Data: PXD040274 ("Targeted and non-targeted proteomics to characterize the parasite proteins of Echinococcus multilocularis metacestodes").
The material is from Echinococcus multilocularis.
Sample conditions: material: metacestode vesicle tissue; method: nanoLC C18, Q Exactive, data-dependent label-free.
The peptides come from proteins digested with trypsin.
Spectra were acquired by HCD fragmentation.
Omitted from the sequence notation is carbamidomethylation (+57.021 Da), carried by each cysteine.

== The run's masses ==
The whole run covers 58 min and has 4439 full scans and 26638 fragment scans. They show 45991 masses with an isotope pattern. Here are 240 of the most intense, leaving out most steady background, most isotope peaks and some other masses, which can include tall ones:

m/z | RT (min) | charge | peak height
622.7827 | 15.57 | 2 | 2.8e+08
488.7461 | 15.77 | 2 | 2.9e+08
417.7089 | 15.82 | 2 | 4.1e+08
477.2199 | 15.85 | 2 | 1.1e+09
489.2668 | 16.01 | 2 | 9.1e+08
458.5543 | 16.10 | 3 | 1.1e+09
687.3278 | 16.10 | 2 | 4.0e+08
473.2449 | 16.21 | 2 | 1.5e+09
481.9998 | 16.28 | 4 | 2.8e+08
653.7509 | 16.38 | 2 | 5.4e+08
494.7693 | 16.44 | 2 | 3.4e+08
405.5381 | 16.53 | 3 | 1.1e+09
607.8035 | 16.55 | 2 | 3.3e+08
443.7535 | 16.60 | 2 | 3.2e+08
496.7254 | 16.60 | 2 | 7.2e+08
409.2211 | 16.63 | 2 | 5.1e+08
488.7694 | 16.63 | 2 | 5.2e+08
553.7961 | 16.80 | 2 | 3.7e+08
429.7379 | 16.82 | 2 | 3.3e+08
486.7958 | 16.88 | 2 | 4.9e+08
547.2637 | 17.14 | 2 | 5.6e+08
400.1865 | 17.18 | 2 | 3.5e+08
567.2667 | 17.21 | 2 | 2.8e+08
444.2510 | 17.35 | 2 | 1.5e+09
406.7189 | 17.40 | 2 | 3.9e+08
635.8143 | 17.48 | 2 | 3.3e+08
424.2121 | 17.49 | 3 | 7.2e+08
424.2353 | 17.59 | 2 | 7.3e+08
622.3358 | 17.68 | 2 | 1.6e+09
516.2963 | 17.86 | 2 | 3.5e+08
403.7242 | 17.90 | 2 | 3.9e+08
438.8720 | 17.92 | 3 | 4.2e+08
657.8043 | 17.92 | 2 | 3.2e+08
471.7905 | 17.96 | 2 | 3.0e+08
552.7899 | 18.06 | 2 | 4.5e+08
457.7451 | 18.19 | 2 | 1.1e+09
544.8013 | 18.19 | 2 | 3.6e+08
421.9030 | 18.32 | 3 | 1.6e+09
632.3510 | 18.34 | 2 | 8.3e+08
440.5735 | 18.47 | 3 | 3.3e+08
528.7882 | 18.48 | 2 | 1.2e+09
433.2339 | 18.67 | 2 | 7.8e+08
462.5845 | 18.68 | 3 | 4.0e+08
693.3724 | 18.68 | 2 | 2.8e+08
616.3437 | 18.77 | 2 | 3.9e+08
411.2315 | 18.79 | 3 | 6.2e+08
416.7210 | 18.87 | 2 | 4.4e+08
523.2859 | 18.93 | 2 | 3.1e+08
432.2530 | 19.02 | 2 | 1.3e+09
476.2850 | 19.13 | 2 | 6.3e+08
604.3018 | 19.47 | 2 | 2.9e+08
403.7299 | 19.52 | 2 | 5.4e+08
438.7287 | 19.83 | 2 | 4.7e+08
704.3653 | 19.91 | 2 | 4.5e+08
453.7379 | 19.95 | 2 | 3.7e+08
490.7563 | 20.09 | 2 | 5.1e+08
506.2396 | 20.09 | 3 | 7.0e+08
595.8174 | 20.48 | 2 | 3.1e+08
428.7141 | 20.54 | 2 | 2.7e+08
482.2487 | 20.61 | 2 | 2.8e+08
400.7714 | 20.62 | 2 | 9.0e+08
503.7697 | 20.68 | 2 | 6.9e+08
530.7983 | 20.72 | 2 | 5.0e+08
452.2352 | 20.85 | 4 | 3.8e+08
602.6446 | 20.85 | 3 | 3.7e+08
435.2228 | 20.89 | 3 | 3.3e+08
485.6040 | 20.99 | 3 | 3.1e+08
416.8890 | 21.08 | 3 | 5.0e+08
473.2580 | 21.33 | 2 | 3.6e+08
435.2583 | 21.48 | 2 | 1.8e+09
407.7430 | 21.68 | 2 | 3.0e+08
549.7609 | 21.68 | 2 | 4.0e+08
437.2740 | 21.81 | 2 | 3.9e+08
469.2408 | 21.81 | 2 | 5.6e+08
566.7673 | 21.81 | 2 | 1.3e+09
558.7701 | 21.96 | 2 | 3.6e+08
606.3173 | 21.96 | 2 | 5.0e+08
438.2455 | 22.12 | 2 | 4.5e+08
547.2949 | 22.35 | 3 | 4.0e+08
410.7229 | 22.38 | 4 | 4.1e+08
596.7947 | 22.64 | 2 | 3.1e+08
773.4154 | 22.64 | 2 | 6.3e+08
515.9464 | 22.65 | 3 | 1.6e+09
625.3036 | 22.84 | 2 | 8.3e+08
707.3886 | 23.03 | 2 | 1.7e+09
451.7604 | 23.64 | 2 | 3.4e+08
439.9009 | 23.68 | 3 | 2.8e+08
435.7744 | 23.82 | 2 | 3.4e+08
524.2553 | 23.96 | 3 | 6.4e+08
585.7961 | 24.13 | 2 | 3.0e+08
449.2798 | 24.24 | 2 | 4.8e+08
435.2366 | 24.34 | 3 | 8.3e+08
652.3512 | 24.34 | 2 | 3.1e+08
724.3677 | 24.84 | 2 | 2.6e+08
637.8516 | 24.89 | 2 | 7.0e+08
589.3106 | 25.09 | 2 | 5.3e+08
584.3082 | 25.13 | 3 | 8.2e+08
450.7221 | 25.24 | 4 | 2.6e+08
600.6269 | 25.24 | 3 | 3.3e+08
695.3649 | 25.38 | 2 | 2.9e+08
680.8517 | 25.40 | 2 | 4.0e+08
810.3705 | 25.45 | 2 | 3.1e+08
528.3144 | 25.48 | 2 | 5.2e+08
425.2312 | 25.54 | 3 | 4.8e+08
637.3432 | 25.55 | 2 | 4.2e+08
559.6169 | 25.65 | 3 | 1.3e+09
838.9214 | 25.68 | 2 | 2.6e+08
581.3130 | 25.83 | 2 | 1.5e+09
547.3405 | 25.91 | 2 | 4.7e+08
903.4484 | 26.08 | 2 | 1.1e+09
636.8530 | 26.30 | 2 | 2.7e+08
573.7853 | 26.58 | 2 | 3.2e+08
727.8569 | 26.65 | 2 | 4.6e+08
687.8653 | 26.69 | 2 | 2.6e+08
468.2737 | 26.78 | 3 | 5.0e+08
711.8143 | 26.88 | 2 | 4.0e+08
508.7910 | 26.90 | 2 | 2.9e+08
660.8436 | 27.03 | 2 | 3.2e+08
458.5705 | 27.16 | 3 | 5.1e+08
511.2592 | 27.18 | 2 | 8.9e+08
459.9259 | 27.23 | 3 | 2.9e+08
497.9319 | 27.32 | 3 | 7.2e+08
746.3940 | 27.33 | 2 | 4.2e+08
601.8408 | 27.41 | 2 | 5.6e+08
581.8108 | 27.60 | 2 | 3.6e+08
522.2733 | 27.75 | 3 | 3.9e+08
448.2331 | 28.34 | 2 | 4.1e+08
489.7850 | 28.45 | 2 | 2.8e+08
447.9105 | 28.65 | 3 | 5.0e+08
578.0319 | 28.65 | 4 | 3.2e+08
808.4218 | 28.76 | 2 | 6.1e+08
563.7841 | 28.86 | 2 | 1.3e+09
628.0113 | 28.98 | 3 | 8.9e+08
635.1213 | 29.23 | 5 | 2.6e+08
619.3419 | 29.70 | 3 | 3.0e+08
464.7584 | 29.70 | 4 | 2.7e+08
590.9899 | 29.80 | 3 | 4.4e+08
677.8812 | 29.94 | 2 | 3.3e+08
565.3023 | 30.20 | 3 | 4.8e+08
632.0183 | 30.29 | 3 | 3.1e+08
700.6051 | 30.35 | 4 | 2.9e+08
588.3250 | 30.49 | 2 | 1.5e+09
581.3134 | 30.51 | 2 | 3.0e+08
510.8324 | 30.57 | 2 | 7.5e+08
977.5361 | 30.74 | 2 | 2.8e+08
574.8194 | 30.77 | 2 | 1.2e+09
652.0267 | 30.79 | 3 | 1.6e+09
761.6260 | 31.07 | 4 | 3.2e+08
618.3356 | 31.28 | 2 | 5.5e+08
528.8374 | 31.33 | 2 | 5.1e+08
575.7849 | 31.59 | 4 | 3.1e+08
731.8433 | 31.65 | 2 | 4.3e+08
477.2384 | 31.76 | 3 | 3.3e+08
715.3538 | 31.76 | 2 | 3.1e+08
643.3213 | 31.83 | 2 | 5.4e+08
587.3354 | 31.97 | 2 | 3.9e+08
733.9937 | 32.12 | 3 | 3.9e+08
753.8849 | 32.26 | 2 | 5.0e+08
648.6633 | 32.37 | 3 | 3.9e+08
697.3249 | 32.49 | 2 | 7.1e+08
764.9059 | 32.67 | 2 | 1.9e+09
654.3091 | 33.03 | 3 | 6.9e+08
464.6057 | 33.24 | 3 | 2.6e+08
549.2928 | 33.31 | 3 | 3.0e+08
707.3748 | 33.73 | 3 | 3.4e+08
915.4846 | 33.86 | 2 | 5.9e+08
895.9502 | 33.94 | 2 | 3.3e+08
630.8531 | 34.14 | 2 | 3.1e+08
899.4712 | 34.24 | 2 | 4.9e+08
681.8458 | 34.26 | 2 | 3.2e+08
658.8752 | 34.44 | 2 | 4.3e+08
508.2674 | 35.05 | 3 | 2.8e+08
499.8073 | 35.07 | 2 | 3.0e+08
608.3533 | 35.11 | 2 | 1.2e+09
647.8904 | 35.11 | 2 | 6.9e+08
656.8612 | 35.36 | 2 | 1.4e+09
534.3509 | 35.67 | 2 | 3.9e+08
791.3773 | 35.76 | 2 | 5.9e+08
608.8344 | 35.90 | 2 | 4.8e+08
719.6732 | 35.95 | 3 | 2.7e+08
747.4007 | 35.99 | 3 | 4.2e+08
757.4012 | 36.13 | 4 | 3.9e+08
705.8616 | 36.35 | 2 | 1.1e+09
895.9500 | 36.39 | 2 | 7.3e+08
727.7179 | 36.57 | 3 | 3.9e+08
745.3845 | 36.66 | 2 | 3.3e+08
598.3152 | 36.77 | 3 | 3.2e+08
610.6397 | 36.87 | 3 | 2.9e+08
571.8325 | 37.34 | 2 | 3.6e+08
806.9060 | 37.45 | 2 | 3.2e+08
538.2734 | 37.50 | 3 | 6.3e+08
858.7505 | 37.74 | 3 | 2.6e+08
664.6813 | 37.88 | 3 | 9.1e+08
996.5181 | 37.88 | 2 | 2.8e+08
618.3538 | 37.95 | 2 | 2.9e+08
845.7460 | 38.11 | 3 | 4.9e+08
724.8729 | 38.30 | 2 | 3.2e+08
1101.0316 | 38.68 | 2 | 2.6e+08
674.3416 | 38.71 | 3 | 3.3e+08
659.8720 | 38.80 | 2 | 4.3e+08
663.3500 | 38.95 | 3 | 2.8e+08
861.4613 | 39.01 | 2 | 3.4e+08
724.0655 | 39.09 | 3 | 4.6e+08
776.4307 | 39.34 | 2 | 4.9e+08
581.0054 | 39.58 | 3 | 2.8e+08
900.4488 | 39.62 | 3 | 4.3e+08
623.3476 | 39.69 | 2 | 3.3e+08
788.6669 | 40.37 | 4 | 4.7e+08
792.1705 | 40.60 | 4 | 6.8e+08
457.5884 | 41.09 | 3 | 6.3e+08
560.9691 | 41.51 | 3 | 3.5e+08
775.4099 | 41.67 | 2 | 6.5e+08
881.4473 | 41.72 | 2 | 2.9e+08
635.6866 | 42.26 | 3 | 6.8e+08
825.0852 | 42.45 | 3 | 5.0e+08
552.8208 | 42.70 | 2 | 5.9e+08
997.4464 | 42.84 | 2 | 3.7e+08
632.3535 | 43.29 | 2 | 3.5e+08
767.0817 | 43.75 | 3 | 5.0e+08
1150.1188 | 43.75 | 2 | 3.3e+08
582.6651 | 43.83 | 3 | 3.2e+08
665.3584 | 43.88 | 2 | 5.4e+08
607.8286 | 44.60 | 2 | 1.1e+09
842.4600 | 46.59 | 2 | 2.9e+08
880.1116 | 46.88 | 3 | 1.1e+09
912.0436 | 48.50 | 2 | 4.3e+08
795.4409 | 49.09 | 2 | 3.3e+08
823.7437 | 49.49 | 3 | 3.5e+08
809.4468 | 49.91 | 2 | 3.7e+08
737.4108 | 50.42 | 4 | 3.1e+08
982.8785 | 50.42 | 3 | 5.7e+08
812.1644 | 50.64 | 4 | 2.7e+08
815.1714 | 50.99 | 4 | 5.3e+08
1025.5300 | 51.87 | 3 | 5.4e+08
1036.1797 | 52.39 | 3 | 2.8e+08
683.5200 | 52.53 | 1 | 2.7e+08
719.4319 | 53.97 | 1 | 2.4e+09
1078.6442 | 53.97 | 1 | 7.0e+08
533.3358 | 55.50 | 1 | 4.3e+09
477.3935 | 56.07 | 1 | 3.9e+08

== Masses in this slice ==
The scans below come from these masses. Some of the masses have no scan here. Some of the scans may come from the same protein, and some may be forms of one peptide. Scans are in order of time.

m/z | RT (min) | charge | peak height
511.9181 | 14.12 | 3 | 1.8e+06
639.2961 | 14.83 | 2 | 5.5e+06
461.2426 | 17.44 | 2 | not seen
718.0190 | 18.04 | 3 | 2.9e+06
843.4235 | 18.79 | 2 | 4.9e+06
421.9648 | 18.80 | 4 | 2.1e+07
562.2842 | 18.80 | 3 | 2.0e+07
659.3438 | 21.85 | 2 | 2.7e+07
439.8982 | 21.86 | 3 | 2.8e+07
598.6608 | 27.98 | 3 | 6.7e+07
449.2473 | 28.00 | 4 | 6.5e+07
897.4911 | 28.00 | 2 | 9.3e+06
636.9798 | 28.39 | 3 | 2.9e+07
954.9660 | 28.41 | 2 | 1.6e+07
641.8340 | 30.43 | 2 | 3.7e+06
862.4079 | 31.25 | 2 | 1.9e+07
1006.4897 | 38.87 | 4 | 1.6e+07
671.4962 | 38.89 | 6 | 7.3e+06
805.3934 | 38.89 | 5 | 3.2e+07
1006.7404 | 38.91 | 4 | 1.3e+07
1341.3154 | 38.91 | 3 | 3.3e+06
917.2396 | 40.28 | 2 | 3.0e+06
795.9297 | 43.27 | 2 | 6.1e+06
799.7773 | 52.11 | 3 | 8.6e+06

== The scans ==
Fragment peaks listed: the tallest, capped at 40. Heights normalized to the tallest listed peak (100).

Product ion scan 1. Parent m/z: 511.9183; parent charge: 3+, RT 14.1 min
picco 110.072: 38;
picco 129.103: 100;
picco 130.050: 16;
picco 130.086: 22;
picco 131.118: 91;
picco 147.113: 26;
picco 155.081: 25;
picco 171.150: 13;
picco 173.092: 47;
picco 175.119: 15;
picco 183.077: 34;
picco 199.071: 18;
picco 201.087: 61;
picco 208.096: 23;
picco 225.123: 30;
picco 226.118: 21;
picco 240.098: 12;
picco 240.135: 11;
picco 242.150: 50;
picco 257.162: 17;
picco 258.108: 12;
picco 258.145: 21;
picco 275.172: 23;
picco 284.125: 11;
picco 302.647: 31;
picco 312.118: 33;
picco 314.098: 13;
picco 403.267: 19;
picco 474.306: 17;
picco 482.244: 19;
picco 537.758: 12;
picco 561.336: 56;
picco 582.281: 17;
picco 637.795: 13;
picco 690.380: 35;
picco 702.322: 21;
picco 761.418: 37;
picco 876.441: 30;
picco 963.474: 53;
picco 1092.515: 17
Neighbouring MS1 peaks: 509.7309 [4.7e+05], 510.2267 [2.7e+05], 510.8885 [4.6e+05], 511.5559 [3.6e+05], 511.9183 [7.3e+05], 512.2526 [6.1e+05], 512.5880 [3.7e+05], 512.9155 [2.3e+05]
Rank 1: LQEAESDAESAKQK
ID confidence: 99%
Runners-up: none
Peak labels:
- y1-H2O, 129.103
- int. EA, 201.087
- y5, 561.336
- y9, 963.474
- b2, 242.150
- int. EA-CO, 173.092
- y7, 761.418
- y6, 690.380
- int. EA-H2O, 183.077
- b2-NH3, 225.123
- y8, 876.441
- y1, 147.113
- y2, 275.172
- y1-NH3, 130.086
- y2-NH3, 258.145
- y13-NH3²⁺, 702.322
- y9²⁺, 482.244
- y3, 403.267
- y4, 474.306
- y11²⁺, 582.281
- y10, 1092.515
- y2-H2O, 257.162
- y12-H2O²⁺, 637.795
- y10-H2O²⁺, 537.758
- int. QE-H2O, 240.098
- int. QE, 258.108

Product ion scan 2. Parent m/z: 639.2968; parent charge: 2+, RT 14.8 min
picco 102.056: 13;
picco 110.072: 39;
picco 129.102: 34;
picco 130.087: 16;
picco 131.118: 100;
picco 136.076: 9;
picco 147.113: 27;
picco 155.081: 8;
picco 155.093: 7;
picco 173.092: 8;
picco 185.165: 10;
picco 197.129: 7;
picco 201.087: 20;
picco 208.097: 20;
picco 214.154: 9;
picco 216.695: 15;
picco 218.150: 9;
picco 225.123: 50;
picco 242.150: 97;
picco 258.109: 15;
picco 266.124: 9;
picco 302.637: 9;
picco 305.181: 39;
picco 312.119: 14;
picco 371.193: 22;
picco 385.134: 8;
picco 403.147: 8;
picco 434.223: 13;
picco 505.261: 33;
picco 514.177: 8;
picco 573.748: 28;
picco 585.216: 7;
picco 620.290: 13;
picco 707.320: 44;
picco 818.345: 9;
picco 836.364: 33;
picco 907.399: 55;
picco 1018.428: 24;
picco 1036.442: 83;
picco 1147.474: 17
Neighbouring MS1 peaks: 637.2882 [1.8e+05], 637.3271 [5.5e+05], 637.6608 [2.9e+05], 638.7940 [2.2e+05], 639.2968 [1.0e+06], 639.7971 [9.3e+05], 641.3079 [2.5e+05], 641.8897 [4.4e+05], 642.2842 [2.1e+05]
Against scan 1, this peptide measures about 256.15 Da lighter. Shared peaks include that scan's b2 and y1. Shifted by that mass: scan 1's y4 to 218.150 (y2 here), y5 to 305.181 (y3 here), y6 to 434.223 (y4 here), y7 to 505.261 (y5 here), y8 to 620.290 (y6 here).
Rank 1: LQEAESDAESAK
ID confidence: 99%
Runners-up: none
Peak labels:
- b2, 242.150
- y10, 1036.442
- y9, 907.399
- b2-NH3, 225.123
- y7, 707.320
- y3, 305.181
- y1-H2O, 129.102
- y8, 836.364
- y5, 505.261
- y11-H2O²⁺, 573.748
- y1, 147.113
- y10-H2O, 1018.428
- b3, 371.193
- int. EA, 201.087
- y11-NH3, 1147.474
- y1-NH3, 130.087
- int. QE, 258.109
- y4, 434.223
- y6, 620.290
- immonium E, 102.056
- y8-H2O, 818.345
- a2, 214.154
- y2, 218.150
- int. AESD, 403.147
- int. EA-CO, 173.092

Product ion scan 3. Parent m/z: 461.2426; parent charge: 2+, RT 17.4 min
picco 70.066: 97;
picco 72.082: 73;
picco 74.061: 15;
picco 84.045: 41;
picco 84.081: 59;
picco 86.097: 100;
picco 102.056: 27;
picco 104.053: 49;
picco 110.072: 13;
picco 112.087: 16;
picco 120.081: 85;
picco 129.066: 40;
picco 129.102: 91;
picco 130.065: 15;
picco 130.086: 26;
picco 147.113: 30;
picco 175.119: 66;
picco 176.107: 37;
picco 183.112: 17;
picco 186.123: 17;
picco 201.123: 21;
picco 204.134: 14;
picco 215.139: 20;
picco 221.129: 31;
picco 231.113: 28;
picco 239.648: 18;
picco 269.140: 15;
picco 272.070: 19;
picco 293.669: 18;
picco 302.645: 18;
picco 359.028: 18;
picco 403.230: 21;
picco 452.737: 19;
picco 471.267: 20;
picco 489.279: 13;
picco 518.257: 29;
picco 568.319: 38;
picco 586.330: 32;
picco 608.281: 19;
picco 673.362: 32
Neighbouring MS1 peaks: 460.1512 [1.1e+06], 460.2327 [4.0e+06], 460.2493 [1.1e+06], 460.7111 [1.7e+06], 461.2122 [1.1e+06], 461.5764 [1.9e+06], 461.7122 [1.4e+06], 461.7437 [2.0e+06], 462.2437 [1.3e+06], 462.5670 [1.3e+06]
Rank 1: FTSPSQVR
ID confidence: 99%
Runners-up: none
Peak labels:
- immonium P, 70.066
- immonium F, 120.081
- immonium V, 72.082
- y1, 175.119
- immonium Q-NH3, 84.045
- y5-H2O, 568.319
- y6, 673.362
- y5, 586.330
- a2, 221.129
- b2-H2O, 231.113
- y4-H2O, 471.267
- y5²⁺, 293.669
- immonium R-NH3, 112.087
- immonium T, 74.061
- y4, 489.279

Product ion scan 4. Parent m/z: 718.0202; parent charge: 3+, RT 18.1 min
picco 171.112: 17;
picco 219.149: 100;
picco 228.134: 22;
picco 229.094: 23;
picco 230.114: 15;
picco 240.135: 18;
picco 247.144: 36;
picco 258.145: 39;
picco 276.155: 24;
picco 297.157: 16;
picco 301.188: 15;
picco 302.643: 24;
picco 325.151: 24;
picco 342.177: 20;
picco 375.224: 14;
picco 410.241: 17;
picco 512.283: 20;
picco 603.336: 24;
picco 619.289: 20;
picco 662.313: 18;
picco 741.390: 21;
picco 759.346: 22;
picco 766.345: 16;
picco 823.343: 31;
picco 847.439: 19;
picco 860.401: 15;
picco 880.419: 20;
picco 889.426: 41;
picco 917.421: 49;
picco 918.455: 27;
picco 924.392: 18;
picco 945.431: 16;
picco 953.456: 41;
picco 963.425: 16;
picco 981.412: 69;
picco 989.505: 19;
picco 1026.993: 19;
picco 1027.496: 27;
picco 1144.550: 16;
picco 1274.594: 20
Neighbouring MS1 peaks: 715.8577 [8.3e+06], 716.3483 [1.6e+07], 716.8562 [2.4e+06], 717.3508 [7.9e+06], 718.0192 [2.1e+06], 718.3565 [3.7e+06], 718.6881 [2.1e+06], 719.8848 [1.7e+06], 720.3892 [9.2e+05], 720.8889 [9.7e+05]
Rank 1: VFEEVRQEQEHTQHVEK
ID confidence: 90%
Runners-up: none
Peak labels:
- a2, 219.149
- y15²⁺, 953.456
- y2-H2O, 258.145
- b2, 247.144
- y16²⁺+i, 1027.496
- y2, 276.155
- y6, 741.390
- b14-H2O²⁺, 880.419
- y4, 512.283
- b10, 1274.594
- y16²⁺, 1026.993
- y3, 375.224

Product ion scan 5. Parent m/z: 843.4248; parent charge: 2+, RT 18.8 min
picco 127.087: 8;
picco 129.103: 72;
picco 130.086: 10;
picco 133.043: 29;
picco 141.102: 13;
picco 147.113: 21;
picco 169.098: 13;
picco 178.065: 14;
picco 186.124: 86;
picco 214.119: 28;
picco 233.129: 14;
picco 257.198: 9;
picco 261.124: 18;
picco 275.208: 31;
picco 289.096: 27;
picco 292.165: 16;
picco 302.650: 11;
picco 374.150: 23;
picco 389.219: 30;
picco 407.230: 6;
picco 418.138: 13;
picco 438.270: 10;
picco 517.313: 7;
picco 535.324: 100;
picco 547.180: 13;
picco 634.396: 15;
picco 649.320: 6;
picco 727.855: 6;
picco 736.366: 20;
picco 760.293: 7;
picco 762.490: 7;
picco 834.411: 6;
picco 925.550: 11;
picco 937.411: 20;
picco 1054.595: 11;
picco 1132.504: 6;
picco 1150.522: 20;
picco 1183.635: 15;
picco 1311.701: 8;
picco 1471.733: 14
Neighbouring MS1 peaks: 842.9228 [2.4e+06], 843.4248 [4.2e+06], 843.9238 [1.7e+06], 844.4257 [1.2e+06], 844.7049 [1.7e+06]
Rank 1: NVCQEEYKVPYKK picked at isotope +1
ID confidence: 99%
Runners-up: none
Peak labels:
- y4, 535.324
- a2, 186.124
- y1-H2O, 129.103
- y2, 275.208
- int. PYK, 389.219
- immonium C(cam), 133.043
- b2, 214.119
- int. CQ, 289.096
- b3, 374.150
- y1, 147.113
- y11²⁺, 736.366
- b9, 1150.522
- int. PY, 261.124
- int. YK, 292.165
- y5, 634.396
- y9, 1183.635
- y11, 1471.733
- int. PY-CO, 233.129
- int. CQE, 418.138
- int. CQEE, 547.180
- y8, 1054.595
- y7, 925.550
- y3, 438.270
- y1-NH3, 130.086
- y2-H2O, 257.198
- y10, 1311.701
- y6, 762.490
- b6, 760.293
- y4-H2O, 517.313
- p-NH3²⁺, 834.411
- b9-H2O, 1132.504
- y11-NH3²⁺, 727.855

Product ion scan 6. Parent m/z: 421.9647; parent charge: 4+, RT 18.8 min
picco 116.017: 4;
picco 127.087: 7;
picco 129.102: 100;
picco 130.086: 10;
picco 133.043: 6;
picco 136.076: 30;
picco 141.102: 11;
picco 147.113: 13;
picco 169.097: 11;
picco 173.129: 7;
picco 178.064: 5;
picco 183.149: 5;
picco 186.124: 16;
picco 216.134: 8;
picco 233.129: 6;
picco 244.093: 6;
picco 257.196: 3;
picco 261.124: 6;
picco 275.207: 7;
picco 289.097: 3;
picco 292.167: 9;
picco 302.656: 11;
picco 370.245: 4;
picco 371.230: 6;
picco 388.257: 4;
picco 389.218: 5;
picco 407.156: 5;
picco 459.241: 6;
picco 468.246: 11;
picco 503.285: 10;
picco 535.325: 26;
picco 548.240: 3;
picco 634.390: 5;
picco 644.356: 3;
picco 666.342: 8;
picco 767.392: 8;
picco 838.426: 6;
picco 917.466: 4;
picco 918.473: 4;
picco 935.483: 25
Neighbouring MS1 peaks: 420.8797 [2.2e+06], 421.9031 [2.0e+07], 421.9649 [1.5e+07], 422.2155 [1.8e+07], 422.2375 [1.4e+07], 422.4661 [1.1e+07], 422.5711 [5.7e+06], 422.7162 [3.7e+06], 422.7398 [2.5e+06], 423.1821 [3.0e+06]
Rank 1: NVCQEEYKVPYKK
ID confidence: 90%
Runners-up: none
Peak labels:
- y1-H2O, 129.102
- immonium Y, 136.076
- y4, 535.325
- a2, 186.124
- y1, 147.113
- y1-NH3, 130.086
- y2, 275.207
- immonium C(cam), 133.043
- int. PYK, 389.218
- y5, 634.390
- y2-H2O, 257.196
Apparently also in the isolation window: LSKPATYDQIK, 3+, precursor 421.90. Ions: y3 388.257, y4 503.285, y5 666.342, y6 767.392, y7 838.426, y8 935.483

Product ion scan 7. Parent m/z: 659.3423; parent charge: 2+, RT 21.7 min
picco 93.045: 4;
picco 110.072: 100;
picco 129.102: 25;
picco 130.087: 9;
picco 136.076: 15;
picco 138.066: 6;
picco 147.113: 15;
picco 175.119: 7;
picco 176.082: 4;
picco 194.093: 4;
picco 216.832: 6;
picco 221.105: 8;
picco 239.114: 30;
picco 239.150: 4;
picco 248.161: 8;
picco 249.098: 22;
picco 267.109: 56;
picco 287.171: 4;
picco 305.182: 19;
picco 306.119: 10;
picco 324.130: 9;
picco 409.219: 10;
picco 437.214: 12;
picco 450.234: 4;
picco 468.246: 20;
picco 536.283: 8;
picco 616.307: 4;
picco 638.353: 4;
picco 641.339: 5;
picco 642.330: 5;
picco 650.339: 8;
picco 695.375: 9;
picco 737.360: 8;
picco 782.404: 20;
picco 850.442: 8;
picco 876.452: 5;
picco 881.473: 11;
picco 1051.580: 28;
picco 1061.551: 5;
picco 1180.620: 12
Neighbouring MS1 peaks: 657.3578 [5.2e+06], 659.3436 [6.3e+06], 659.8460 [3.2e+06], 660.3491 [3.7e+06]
Rank 1: HEGLVSGGLYGTK
ID confidence: 99%
Runners-up: none
Peak labels:
- immonium H, 110.072
- b2, 267.109
- a2, 239.114
- y11, 1051.580
- y1-H2O, 129.102
- b2-H2O, 249.098
- y8, 782.404
- y4, 468.246
- y3, 305.182
- y1, 147.113
- immonium Y, 136.076
- b4, 437.214
- y12, 1180.620
- y9, 881.473
- a4, 409.219
- b3-H2O, 306.119
- b3, 324.130
- y1-NH3, 130.087
- y7, 695.375
- p-H2O²⁺, 650.339
- b8, 737.360
- y2, 248.161
- b5, 536.283
- b9, 850.442
- y4-H2O, 450.234
- y3-H2O, 287.171
- y6, 638.353

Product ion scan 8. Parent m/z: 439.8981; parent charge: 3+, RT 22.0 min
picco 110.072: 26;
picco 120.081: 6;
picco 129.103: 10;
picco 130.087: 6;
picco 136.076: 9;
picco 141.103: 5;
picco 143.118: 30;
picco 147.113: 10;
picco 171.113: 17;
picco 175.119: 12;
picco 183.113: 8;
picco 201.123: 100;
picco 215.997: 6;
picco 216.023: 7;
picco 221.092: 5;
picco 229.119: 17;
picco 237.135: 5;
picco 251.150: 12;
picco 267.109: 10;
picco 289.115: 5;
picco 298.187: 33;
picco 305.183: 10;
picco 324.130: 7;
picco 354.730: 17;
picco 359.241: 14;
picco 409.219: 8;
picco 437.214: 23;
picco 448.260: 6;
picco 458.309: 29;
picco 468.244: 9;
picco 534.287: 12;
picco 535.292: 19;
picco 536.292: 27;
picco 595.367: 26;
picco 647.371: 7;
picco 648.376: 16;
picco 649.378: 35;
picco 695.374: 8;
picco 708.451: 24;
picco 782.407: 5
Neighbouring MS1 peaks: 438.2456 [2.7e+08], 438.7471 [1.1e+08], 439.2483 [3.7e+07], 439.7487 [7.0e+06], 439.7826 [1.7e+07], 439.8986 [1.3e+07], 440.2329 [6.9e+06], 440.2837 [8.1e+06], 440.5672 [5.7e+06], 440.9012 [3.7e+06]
The same neutral mass as scan 7, at another charge and at about the same time. The peaks in common include scan 7's b2, b3, b4, y1, y3, y4, y7 and y8.
Rank 1: HEGLVSGGLYGTK
ID confidence: 99%
Runners-up: none
Peak labels:
- immonium H, 110.072
- b4, 437.214
- y1-H2O, 129.103
- y1, 147.113
- y3, 305.183
- b2, 267.109
- y4, 468.244
- immonium Y, 136.076
- y7, 695.374
- a4, 409.219
- b3, 324.130
- y1-NH3, 130.087
- y8, 782.407
Apparently also in the isolation window: AVLHVALR, 2+, precursor 439.78. Ions: b2 171.113, y1 175.119, y3 359.241, y4 458.309, y5 595.367, y6 708.451

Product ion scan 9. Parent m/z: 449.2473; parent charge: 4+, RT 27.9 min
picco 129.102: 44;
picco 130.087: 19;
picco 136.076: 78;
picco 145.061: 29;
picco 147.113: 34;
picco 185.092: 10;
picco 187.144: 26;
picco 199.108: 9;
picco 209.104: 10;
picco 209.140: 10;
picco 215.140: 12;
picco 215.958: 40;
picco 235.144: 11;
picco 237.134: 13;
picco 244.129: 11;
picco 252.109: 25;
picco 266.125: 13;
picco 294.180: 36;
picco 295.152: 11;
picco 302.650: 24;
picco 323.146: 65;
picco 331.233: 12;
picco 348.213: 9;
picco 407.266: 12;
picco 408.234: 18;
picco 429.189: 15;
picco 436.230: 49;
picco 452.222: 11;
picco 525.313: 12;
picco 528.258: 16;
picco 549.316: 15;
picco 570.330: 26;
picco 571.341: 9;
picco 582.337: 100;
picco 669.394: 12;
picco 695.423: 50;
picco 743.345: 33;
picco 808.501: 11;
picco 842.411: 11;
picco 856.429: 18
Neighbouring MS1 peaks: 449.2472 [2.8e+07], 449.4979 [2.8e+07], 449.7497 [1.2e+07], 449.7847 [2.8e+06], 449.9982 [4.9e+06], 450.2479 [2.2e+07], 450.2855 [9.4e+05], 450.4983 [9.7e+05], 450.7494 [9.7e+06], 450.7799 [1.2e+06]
Rank 1: SGVYQHVSGALLGGHAIK
ID confidence: 90%
Runners-up: none
Peak labels:
- y6, 582.337
- immonium Y, 136.076
- int. GGHA, 323.146
- y7, 695.423
- y1-H2O, 129.102
- y1, 147.113
- b2, 145.061
- int. GGH, 252.109
- y1-NH3, 130.087
- int. VYQH, 528.258
- int. YQH, 429.189
- int. GHA, 266.125
- y5, 525.313
- y3, 331.233
- y8, 808.501
- b3, 244.129
- int. QHVS, 452.222
- y7²⁺, 348.213

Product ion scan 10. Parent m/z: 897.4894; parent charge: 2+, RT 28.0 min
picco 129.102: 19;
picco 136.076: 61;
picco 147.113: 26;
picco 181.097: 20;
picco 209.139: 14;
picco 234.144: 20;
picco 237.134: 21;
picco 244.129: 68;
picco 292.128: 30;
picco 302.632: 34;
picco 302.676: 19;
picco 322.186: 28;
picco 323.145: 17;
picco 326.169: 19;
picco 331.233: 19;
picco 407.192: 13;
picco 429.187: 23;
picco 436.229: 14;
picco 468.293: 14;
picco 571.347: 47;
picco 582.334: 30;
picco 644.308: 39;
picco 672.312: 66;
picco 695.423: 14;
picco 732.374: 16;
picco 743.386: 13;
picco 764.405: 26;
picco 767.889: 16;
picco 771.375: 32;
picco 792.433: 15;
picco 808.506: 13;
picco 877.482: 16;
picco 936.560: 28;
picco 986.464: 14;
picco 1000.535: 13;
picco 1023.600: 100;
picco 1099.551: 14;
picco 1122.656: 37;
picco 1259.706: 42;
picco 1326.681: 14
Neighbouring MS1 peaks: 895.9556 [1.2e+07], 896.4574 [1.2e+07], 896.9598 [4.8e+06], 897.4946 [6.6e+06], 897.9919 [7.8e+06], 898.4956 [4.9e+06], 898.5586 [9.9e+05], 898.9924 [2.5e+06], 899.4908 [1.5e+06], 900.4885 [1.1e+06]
Same neutral mass as scan 9, at another charge and at about the same time. Recurring here: that scan's b3, y1, y3, y6, y7 and y8.
Rank 1: SGVYQHVSGALLGGHAIK
ID confidence: 99%
Runners-up: none
Peak labels:
- y11, 1023.600
- b3, 244.129
- b6, 672.312
- immonium Y, 136.076
- y13, 1259.706
- y12, 1122.656
- b7, 771.375
- int. YQ, 292.128
- y6, 582.334
- int. HAI, 322.186
- y10, 936.560
- y1, 147.113
- int. YQH, 429.187
- int. HV, 237.134
- y3, 331.233
- y1-H2O, 129.102
- int. GGHA, 323.145
- b16²⁺, 767.889
- b15²⁺, 732.374
- int. HV-CO, 209.139
- y7, 695.423
- b11, 1099.551
- b10, 986.464
- y4, 468.293
- b14, 1326.681
- y8, 808.506
- a7, 743.386
- b4, 407.192

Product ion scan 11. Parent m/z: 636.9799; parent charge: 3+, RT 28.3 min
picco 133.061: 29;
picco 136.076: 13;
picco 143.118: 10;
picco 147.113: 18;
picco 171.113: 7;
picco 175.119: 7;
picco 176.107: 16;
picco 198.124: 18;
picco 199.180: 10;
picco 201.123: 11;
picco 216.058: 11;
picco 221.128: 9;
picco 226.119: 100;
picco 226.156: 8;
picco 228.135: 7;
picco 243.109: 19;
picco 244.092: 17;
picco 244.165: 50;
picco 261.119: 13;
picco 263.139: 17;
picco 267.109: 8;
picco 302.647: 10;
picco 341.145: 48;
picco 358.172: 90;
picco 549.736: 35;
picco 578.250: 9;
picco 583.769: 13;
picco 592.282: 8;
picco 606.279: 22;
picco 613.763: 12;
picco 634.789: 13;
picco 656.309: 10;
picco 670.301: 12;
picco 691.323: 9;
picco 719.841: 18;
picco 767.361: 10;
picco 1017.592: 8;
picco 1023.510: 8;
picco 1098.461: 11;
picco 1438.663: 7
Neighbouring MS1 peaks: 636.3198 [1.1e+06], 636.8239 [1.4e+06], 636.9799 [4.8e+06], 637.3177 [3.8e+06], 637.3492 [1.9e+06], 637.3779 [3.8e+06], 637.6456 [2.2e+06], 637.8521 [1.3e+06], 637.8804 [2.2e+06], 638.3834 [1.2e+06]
Rank 1: GKNHCGIESDIVAGIPQN
ID confidence: 90%
Runners-up: none
Peak labels:
- int. PQ, 226.119
- y3, 358.172
- y3-NH3, 341.145
- b10²⁺, 549.736
- y1, 133.061
- b11²⁺, 606.279
- y2-H2O, 243.109
- int. PQ-CO, 198.124
- b14²⁺, 719.841
- y2-NH3, 244.092
- y2, 261.119
- b10, 1098.461
- b7, 767.361
- int. GI-CO, 143.118
- int. GI, 171.113
- int. VAG, 228.135
- b14, 1438.663

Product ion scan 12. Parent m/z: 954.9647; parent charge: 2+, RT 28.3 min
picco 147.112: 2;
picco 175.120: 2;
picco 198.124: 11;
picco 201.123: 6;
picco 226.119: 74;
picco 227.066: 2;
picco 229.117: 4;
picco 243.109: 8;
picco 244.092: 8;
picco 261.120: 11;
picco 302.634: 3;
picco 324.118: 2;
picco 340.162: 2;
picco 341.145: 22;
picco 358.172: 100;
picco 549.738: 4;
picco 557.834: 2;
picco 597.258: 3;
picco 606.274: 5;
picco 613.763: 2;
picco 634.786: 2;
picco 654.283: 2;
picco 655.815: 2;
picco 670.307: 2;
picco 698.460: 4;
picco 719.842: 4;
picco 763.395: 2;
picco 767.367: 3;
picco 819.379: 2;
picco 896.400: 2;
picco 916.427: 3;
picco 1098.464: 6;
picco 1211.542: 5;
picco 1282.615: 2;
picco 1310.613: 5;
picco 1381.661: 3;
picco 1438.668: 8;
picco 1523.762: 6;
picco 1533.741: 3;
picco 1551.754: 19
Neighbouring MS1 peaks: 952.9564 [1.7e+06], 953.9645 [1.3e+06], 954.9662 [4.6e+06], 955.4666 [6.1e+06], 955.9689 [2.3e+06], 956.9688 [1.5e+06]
Same neutral mass as scan 11, at another charge and at about the same time. The peaks in common include that scan's b7, b10, b10²⁺, b11²⁺, b14, b14²⁺, y2 and y3.
Rank 1: GKNHCGIESDIVAGIPQN
ID confidence: 99%
Runners-up: none
Peak labels:
- y3, 358.172
- int. PQ, 226.119
- y3-NH3, 341.145
- b15, 1551.754
- y2, 261.120
- int. PQ-CO, 198.124
- y2-H2O, 243.109
- y2-NH3, 244.092
- b14, 1438.668
- b10, 1098.464
- int. DI-CO, 201.123
- a15, 1523.762
- b11²⁺, 606.274
- b11, 1211.542
- b12, 1310.613
- b14²⁺, 719.842
- int. DI, 229.117
- b10²⁺, 549.738
- b13, 1381.661
- b7, 767.367
- b5, 597.258
- b15-H2O, 1533.741
- b8, 896.400
- y3-H2O, 340.162
- b12²⁺, 655.815
- b6, 654.283
- a12, 1282.615

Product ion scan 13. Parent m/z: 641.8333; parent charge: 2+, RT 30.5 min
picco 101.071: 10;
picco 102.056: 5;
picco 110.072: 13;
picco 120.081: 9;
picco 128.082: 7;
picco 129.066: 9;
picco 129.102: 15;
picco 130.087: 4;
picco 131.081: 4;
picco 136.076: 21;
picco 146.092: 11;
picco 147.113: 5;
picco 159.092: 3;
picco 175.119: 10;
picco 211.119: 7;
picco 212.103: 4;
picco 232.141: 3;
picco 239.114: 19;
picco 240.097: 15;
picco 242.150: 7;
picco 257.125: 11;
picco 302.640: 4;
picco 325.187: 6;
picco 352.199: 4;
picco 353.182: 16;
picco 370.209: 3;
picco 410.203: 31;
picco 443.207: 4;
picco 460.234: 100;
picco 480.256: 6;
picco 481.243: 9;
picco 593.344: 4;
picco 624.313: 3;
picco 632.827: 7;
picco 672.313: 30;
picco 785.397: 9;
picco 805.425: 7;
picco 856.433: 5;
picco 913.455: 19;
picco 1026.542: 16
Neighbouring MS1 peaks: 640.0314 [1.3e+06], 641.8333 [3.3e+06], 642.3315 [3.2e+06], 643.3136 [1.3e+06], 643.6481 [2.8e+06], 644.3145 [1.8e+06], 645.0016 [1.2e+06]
Rank 1: QQLGALPDPMGR
ID confidence: 99%
Runners-up: none
Peak labels:
- y4, 460.234
- b4-NH3, 410.203
- y6, 672.313
- y9, 913.455
- b2-H2O, 239.114
- y10, 1026.542
- b3-NH3, 353.182
- b2-NH3, 240.097
- b2, 257.125
- y1, 175.119
- a1, 101.071
- int. GA, 129.066
- y7, 785.397
- b5-NH3, 481.243
- b8-H2O, 805.425
- p-H2O²⁺, 632.827
- int. QL, 242.150
- b5-H2O, 480.256
- y8, 856.433
- y4-NH3, 443.207
- b3-H2O, 352.199
- b6-H2O, 593.344
- b3, 370.209
- y2, 232.141

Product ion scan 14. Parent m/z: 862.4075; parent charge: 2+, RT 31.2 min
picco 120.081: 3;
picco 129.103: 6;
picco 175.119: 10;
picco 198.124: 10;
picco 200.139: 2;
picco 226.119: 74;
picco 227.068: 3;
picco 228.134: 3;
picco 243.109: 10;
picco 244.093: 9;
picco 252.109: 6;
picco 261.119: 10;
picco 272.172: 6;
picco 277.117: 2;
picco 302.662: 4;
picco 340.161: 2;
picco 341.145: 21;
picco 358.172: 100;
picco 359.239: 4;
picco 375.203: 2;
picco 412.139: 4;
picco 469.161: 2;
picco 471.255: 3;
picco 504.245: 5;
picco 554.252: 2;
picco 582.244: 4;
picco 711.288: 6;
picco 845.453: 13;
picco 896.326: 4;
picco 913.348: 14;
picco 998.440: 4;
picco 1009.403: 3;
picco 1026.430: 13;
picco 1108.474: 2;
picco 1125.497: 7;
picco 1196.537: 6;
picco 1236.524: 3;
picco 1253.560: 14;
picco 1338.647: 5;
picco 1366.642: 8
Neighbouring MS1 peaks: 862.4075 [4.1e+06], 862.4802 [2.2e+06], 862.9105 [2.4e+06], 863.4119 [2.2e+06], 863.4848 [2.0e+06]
Relative to scan 12, the neutral mass is about 185.11 Da lighter. Recurring here: scan 12's y2 and y3. Shifted by that mass: that scan's b5 to 412.139 (b3 here), b6 to 469.161 (b4 here), b7 to 582.244 (b5 here), b8 to 711.288 (b6 here), b10 to 913.348 (b8 here).
Rank 1: NHCGIESDIVAGIPQN
ID confidence: 99%
Runners-up: none
Peak labels:
- y3, 358.172
- int. PQ, 226.119
- y3-NH3, 341.145
- b8, 913.348
- b12, 1253.560
- b9, 1026.430
- y2, 261.119
- int. PQ-CO, 198.124
- y2-H2O, 243.109
- y2-NH3, 244.093
- b13, 1366.642
- b10, 1125.497
- b2, 252.109
- b6, 711.288
- b11, 1196.537
- a13, 1338.647
- b5, 582.244
- b3, 412.139
- b8-NH3, 896.326
- a9, 998.440
- int. VAG, 228.134
- b9-NH3, 1009.403
- b12-NH3, 1236.524
- y4, 471.255
- b4, 469.161
- b10-H2O²⁺, 554.252
- b10-NH3, 1108.474
- y3-H2O, 340.161

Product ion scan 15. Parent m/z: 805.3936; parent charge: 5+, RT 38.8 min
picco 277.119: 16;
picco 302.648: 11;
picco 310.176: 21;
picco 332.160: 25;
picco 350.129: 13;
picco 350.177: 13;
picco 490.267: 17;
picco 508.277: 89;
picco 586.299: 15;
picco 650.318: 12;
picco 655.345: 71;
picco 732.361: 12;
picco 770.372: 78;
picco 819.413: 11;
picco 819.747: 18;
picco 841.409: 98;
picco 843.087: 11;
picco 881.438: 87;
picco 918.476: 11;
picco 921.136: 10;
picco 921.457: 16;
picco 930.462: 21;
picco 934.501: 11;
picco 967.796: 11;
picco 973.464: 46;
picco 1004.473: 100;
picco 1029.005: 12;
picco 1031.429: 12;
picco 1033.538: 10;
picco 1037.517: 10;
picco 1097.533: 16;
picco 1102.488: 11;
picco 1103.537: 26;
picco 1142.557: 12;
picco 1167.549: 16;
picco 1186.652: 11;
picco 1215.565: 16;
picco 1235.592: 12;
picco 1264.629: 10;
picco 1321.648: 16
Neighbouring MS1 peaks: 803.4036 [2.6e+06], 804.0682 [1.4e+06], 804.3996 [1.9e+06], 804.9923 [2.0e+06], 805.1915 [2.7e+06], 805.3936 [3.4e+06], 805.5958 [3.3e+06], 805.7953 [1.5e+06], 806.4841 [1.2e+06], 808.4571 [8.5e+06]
Rank 1: VYSVHSNEDAIKHELITHGPVEADFEVYADFPTYK picked at isotope +2
ID confidence: 99%
Runners-up: none
Peak labels:
- y8, 1004.473
- y7, 841.409
- y4, 508.277
- b24³⁺, 881.438
- y6, 770.372
- y5, 655.345
- b26³⁺, 973.464
- y9, 1103.537
- b3-H2O, 332.160
- y2, 310.176
- b25³⁺, 930.462
- b22³⁺+i, 819.747
- y4-H2O, 490.267
- b11, 1215.565
- b24²⁺, 1321.648
- int. FE, 277.119
- b5, 586.299
- b3, 350.177
- b13-NH3²⁺, 732.361
- b18-NH3²⁺, 1029.005
- b9, 1031.429
- b10, 1102.488
- b23³⁺, 843.087
- b16²⁺, 918.476
- b22³⁺, 819.413
- b18²⁺, 1037.517

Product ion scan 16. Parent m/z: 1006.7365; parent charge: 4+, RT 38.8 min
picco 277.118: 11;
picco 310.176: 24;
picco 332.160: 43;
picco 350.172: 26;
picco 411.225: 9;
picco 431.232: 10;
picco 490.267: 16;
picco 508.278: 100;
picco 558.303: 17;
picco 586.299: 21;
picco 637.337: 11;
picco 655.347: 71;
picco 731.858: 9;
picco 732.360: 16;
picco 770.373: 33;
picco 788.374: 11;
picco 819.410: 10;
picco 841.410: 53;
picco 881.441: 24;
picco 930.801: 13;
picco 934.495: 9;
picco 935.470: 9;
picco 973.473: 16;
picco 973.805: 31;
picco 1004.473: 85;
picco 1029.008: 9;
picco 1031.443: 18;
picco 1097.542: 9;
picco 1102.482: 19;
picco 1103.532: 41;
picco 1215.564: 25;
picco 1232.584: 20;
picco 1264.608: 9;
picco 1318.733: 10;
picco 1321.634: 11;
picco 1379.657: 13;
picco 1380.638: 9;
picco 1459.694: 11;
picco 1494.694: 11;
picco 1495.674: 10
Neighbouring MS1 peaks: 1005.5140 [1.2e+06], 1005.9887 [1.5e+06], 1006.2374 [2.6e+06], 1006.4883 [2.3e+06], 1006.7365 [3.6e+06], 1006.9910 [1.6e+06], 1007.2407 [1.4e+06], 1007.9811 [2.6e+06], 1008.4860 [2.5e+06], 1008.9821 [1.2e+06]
Rank 1: VYSVHSNEDAIKHELITHGPVEADFEVYADFPTYK picked at isotope +3
ID confidence: 99%
Runners-up: none
Peak labels:
- y4, 508.278
- y8, 1004.473
- y5, 655.347
- y7, 841.410
- b3-H2O, 332.160
- y9, 1103.532
- y6, 770.373
- b26³⁺+i, 973.805
- b3, 350.172
- b11, 1215.564
- y2, 310.176
- b24³⁺, 881.441
- b5, 586.299
- y10, 1232.584
- b10, 1102.482
- b9, 1031.443
- a5, 558.303
- b26³⁺, 973.473
- b13-H2O²⁺+i, 732.360
- y4-H2O, 490.267
- y11, 1379.657
- b24²⁺, 1321.634
- b26²⁺, 1459.694
- int. FE, 277.118
- y5-H2O, 637.337
- y12, 1494.694
- b4-H2O, 431.232
- b22³⁺, 819.410
- y3, 411.225
- b18-NH3²⁺, 1029.008
- b13-H2O²⁺, 731.858

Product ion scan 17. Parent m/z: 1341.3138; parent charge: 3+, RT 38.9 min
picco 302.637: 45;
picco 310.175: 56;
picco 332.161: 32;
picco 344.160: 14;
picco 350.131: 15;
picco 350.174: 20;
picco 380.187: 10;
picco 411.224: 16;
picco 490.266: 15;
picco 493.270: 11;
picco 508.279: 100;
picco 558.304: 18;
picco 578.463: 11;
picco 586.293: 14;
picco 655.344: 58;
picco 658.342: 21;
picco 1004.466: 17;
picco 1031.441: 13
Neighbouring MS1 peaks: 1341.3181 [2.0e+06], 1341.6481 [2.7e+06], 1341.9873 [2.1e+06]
Rank 1: VYSVHSNEDAIKHELITHGPVEADFEVYADFPTYK picked at isotope +1
ID confidence: 60%
Runners-up: something else (40%)
Peak labels:
- y4, 508.279
- y5, 655.344
- y2, 310.175
- b3-H2O, 332.161
- b3, 350.174
- a5, 558.304
- y8, 1004.466
- y3, 411.224
- int. YAD, 350.131
- y4-H2O, 490.266
- b5, 586.293
- b9, 1031.441

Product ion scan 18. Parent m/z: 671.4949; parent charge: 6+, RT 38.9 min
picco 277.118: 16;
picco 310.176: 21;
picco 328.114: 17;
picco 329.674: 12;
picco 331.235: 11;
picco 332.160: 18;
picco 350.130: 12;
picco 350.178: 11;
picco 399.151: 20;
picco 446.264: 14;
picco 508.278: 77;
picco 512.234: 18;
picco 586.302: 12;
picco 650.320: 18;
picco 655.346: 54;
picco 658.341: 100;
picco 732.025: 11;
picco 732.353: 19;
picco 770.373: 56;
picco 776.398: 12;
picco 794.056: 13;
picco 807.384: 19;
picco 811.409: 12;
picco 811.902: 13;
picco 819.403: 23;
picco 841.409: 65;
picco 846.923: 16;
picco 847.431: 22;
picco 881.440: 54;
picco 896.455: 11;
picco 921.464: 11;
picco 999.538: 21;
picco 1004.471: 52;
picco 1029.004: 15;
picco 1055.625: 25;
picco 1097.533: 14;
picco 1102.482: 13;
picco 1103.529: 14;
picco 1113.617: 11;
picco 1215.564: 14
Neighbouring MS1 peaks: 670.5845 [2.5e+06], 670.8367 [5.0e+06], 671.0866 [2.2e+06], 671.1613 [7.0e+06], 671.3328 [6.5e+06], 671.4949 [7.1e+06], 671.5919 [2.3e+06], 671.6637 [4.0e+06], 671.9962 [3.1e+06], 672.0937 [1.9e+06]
Rank 1: VYSVHSNEDAIKHELITHGPVEADFEVYADFPTYK picked at isotope +3
ID confidence: 90%
Runners-up: none
Peak labels:
- y4, 508.278
- y7, 841.409
- y6, 770.373
- b24³⁺, 881.440
- y5, 655.346
- y8, 1004.471
- y2, 310.176
- b13-NH3²⁺, 732.353
- b3-H2O, 332.160
- int. PVEAD, 512.234
- int. FE, 277.118
- b18-NH3²⁺, 1029.004
- b11, 1215.564
- b10, 1102.482
- b5, 586.302
- b21³⁺, 776.398

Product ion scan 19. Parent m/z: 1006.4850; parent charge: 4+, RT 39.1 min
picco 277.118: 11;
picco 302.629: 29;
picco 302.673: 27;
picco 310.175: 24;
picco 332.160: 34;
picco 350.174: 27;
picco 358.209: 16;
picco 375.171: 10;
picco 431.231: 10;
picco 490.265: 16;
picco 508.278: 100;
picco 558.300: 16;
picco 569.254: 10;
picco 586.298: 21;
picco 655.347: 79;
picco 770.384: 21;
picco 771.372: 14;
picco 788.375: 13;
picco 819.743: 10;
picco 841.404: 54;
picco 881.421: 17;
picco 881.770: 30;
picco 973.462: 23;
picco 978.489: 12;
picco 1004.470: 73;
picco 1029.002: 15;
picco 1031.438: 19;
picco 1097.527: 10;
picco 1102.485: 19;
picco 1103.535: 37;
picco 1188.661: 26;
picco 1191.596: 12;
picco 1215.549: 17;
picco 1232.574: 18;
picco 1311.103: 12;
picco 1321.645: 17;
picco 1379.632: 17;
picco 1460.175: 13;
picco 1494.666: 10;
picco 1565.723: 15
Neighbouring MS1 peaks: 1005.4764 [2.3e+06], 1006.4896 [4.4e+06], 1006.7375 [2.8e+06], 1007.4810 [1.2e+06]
Rank 1: VYSVHSNEDAIKHELITHGPVEADFEVYADFPTYK picked at isotope +2
ID confidence: 90%
Runners-up: none
Peak labels:
- y4, 508.278
- y5, 655.347
- y8, 1004.470
- y7, 841.404
- y9, 1103.535
- b3-H2O, 332.160
- b3, 350.174
- y2, 310.175
- b26³⁺, 973.462
- b5, 586.298
- y6, 770.384
- b9, 1031.438
- b10, 1102.485
- y10, 1232.574
- b24²⁺, 1321.645
- b24³⁺, 881.421
- y11, 1379.632
- b11, 1215.549
- y4-H2O, 490.265
- a5, 558.300
- y13, 1565.723
- b18-NH3²⁺, 1029.002
- int. FE, 277.118
- b4-H2O, 431.231
- y12, 1494.666

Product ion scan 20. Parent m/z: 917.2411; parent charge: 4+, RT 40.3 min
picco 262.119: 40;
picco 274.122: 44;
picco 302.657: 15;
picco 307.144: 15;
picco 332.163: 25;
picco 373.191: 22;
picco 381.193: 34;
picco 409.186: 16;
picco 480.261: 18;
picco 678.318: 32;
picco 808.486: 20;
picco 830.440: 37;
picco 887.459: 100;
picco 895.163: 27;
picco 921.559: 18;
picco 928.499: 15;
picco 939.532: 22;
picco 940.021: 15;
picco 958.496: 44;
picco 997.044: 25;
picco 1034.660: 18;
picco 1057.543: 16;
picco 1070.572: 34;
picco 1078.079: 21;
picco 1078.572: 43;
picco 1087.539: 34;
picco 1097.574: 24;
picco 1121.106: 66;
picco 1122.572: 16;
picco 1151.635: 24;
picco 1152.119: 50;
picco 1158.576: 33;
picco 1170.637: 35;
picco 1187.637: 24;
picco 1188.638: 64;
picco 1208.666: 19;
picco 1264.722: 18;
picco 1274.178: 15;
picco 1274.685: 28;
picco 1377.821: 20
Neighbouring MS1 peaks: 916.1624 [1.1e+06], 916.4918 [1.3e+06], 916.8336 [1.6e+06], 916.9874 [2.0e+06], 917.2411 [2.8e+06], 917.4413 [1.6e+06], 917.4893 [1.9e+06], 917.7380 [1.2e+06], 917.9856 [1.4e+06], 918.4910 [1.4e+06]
Rank 1: LLITRPELNVDLKDQEGSTALSIAEAGGNEEIIR picked at isotope +1
ID confidence: 90%
Runners-up: none
Peak labels:
- y8, 887.459
- b22-H2O²⁺, 1188.638
- y9, 958.496
- y7, 830.440
- y10, 1087.539
- y11, 1158.576
- b20²⁺, 1097.574
- b16²⁺, 939.532
- b12, 1377.821
- b11, 1264.722

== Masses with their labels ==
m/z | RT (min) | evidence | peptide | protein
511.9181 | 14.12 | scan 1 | LQEAESDAESAKQK | Myosin heavy chain (A0A068YE18)
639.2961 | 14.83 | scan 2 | LQEAESDAESAK | Myosin heavy chain (A0A068YE18)
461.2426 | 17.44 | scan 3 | FTSPSQVR | EmCBP1
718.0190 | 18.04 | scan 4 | VFEEVRQEQEHTQHVEK | Myosin heavy chain (A0A068YE18)
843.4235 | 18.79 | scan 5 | NVCQEEYKVPYKK picked at isotope +1 | EmCBP1
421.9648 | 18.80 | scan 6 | NVCQEEYKVPYKK | EmCBP1
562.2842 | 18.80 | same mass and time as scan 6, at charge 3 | NVCQEEYKVPYKK | EmCBP1
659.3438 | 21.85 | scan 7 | HEGLVSGGLYGTK | EmCBP1
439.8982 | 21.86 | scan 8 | HEGLVSGGLYGTK | EmCBP1
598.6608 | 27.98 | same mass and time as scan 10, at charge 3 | SGVYQHVSGALLGGHAIK | EmCBP1
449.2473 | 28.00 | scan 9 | SGVYQHVSGALLGGHAIK | EmCBP1
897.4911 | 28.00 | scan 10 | SGVYQHVSGALLGGHAIK | EmCBP1
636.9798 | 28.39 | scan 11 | GKNHCGIESDIVAGIPQN | EmCBP1
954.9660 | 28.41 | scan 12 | GKNHCGIESDIVAGIPQN | EmCBP1
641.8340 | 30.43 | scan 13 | QQLGALPDPMGR | EmCBP1
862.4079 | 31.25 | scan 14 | NHCGIESDIVAGIPQN | EmCBP1
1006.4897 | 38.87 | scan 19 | VYSVHSNEDAIKHELITHGPVEADFEVYADFPTYK picked at isotope +2 | EmCBP1
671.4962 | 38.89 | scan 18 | VYSVHSNEDAIKHELITHGPVEADFEVYADFPTYK picked at isotope +3 | EmCBP1
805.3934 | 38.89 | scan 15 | VYSVHSNEDAIKHELITHGPVEADFEVYADFPTYK picked at isotope +2 | EmCBP1
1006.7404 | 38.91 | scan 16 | VYSVHSNEDAIKHELITHGPVEADFEVYADFPTYK picked at isotope +3 | EmCBP1
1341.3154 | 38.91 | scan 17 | VYSVHSNEDAIKHELITHGPVEADFEVYADFPTYK picked at isotope +1 (uncertain) | EmCBP1, if the peptide is right
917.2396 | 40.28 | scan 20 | LLITRPELNVDLKDQEGSTALSIAEAGGNEEIIR picked at isotope +1 | -
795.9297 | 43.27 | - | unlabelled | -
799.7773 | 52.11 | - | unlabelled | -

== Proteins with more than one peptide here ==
- Scans 1, 2 and 4: 3 peptides of Myosin heavy chain (EmuJ_000920900, A0A068YE18). These scans cover residues 1382-1395 and 1750-1766 of its 1950 residues.
- Scans 3, 5, 6, 7, 8, 9, 10, 11, 12, 13, 14, 15, 16, 18 and 19: 8 peptides of Cathepsin B-like cysteine proteinase (EmCBP1, E9RH13). These scans cover residues 62-81, 183-195, 228-240, 248-300 and 334-351 of its 351 residues. Scan 17 may belong here too.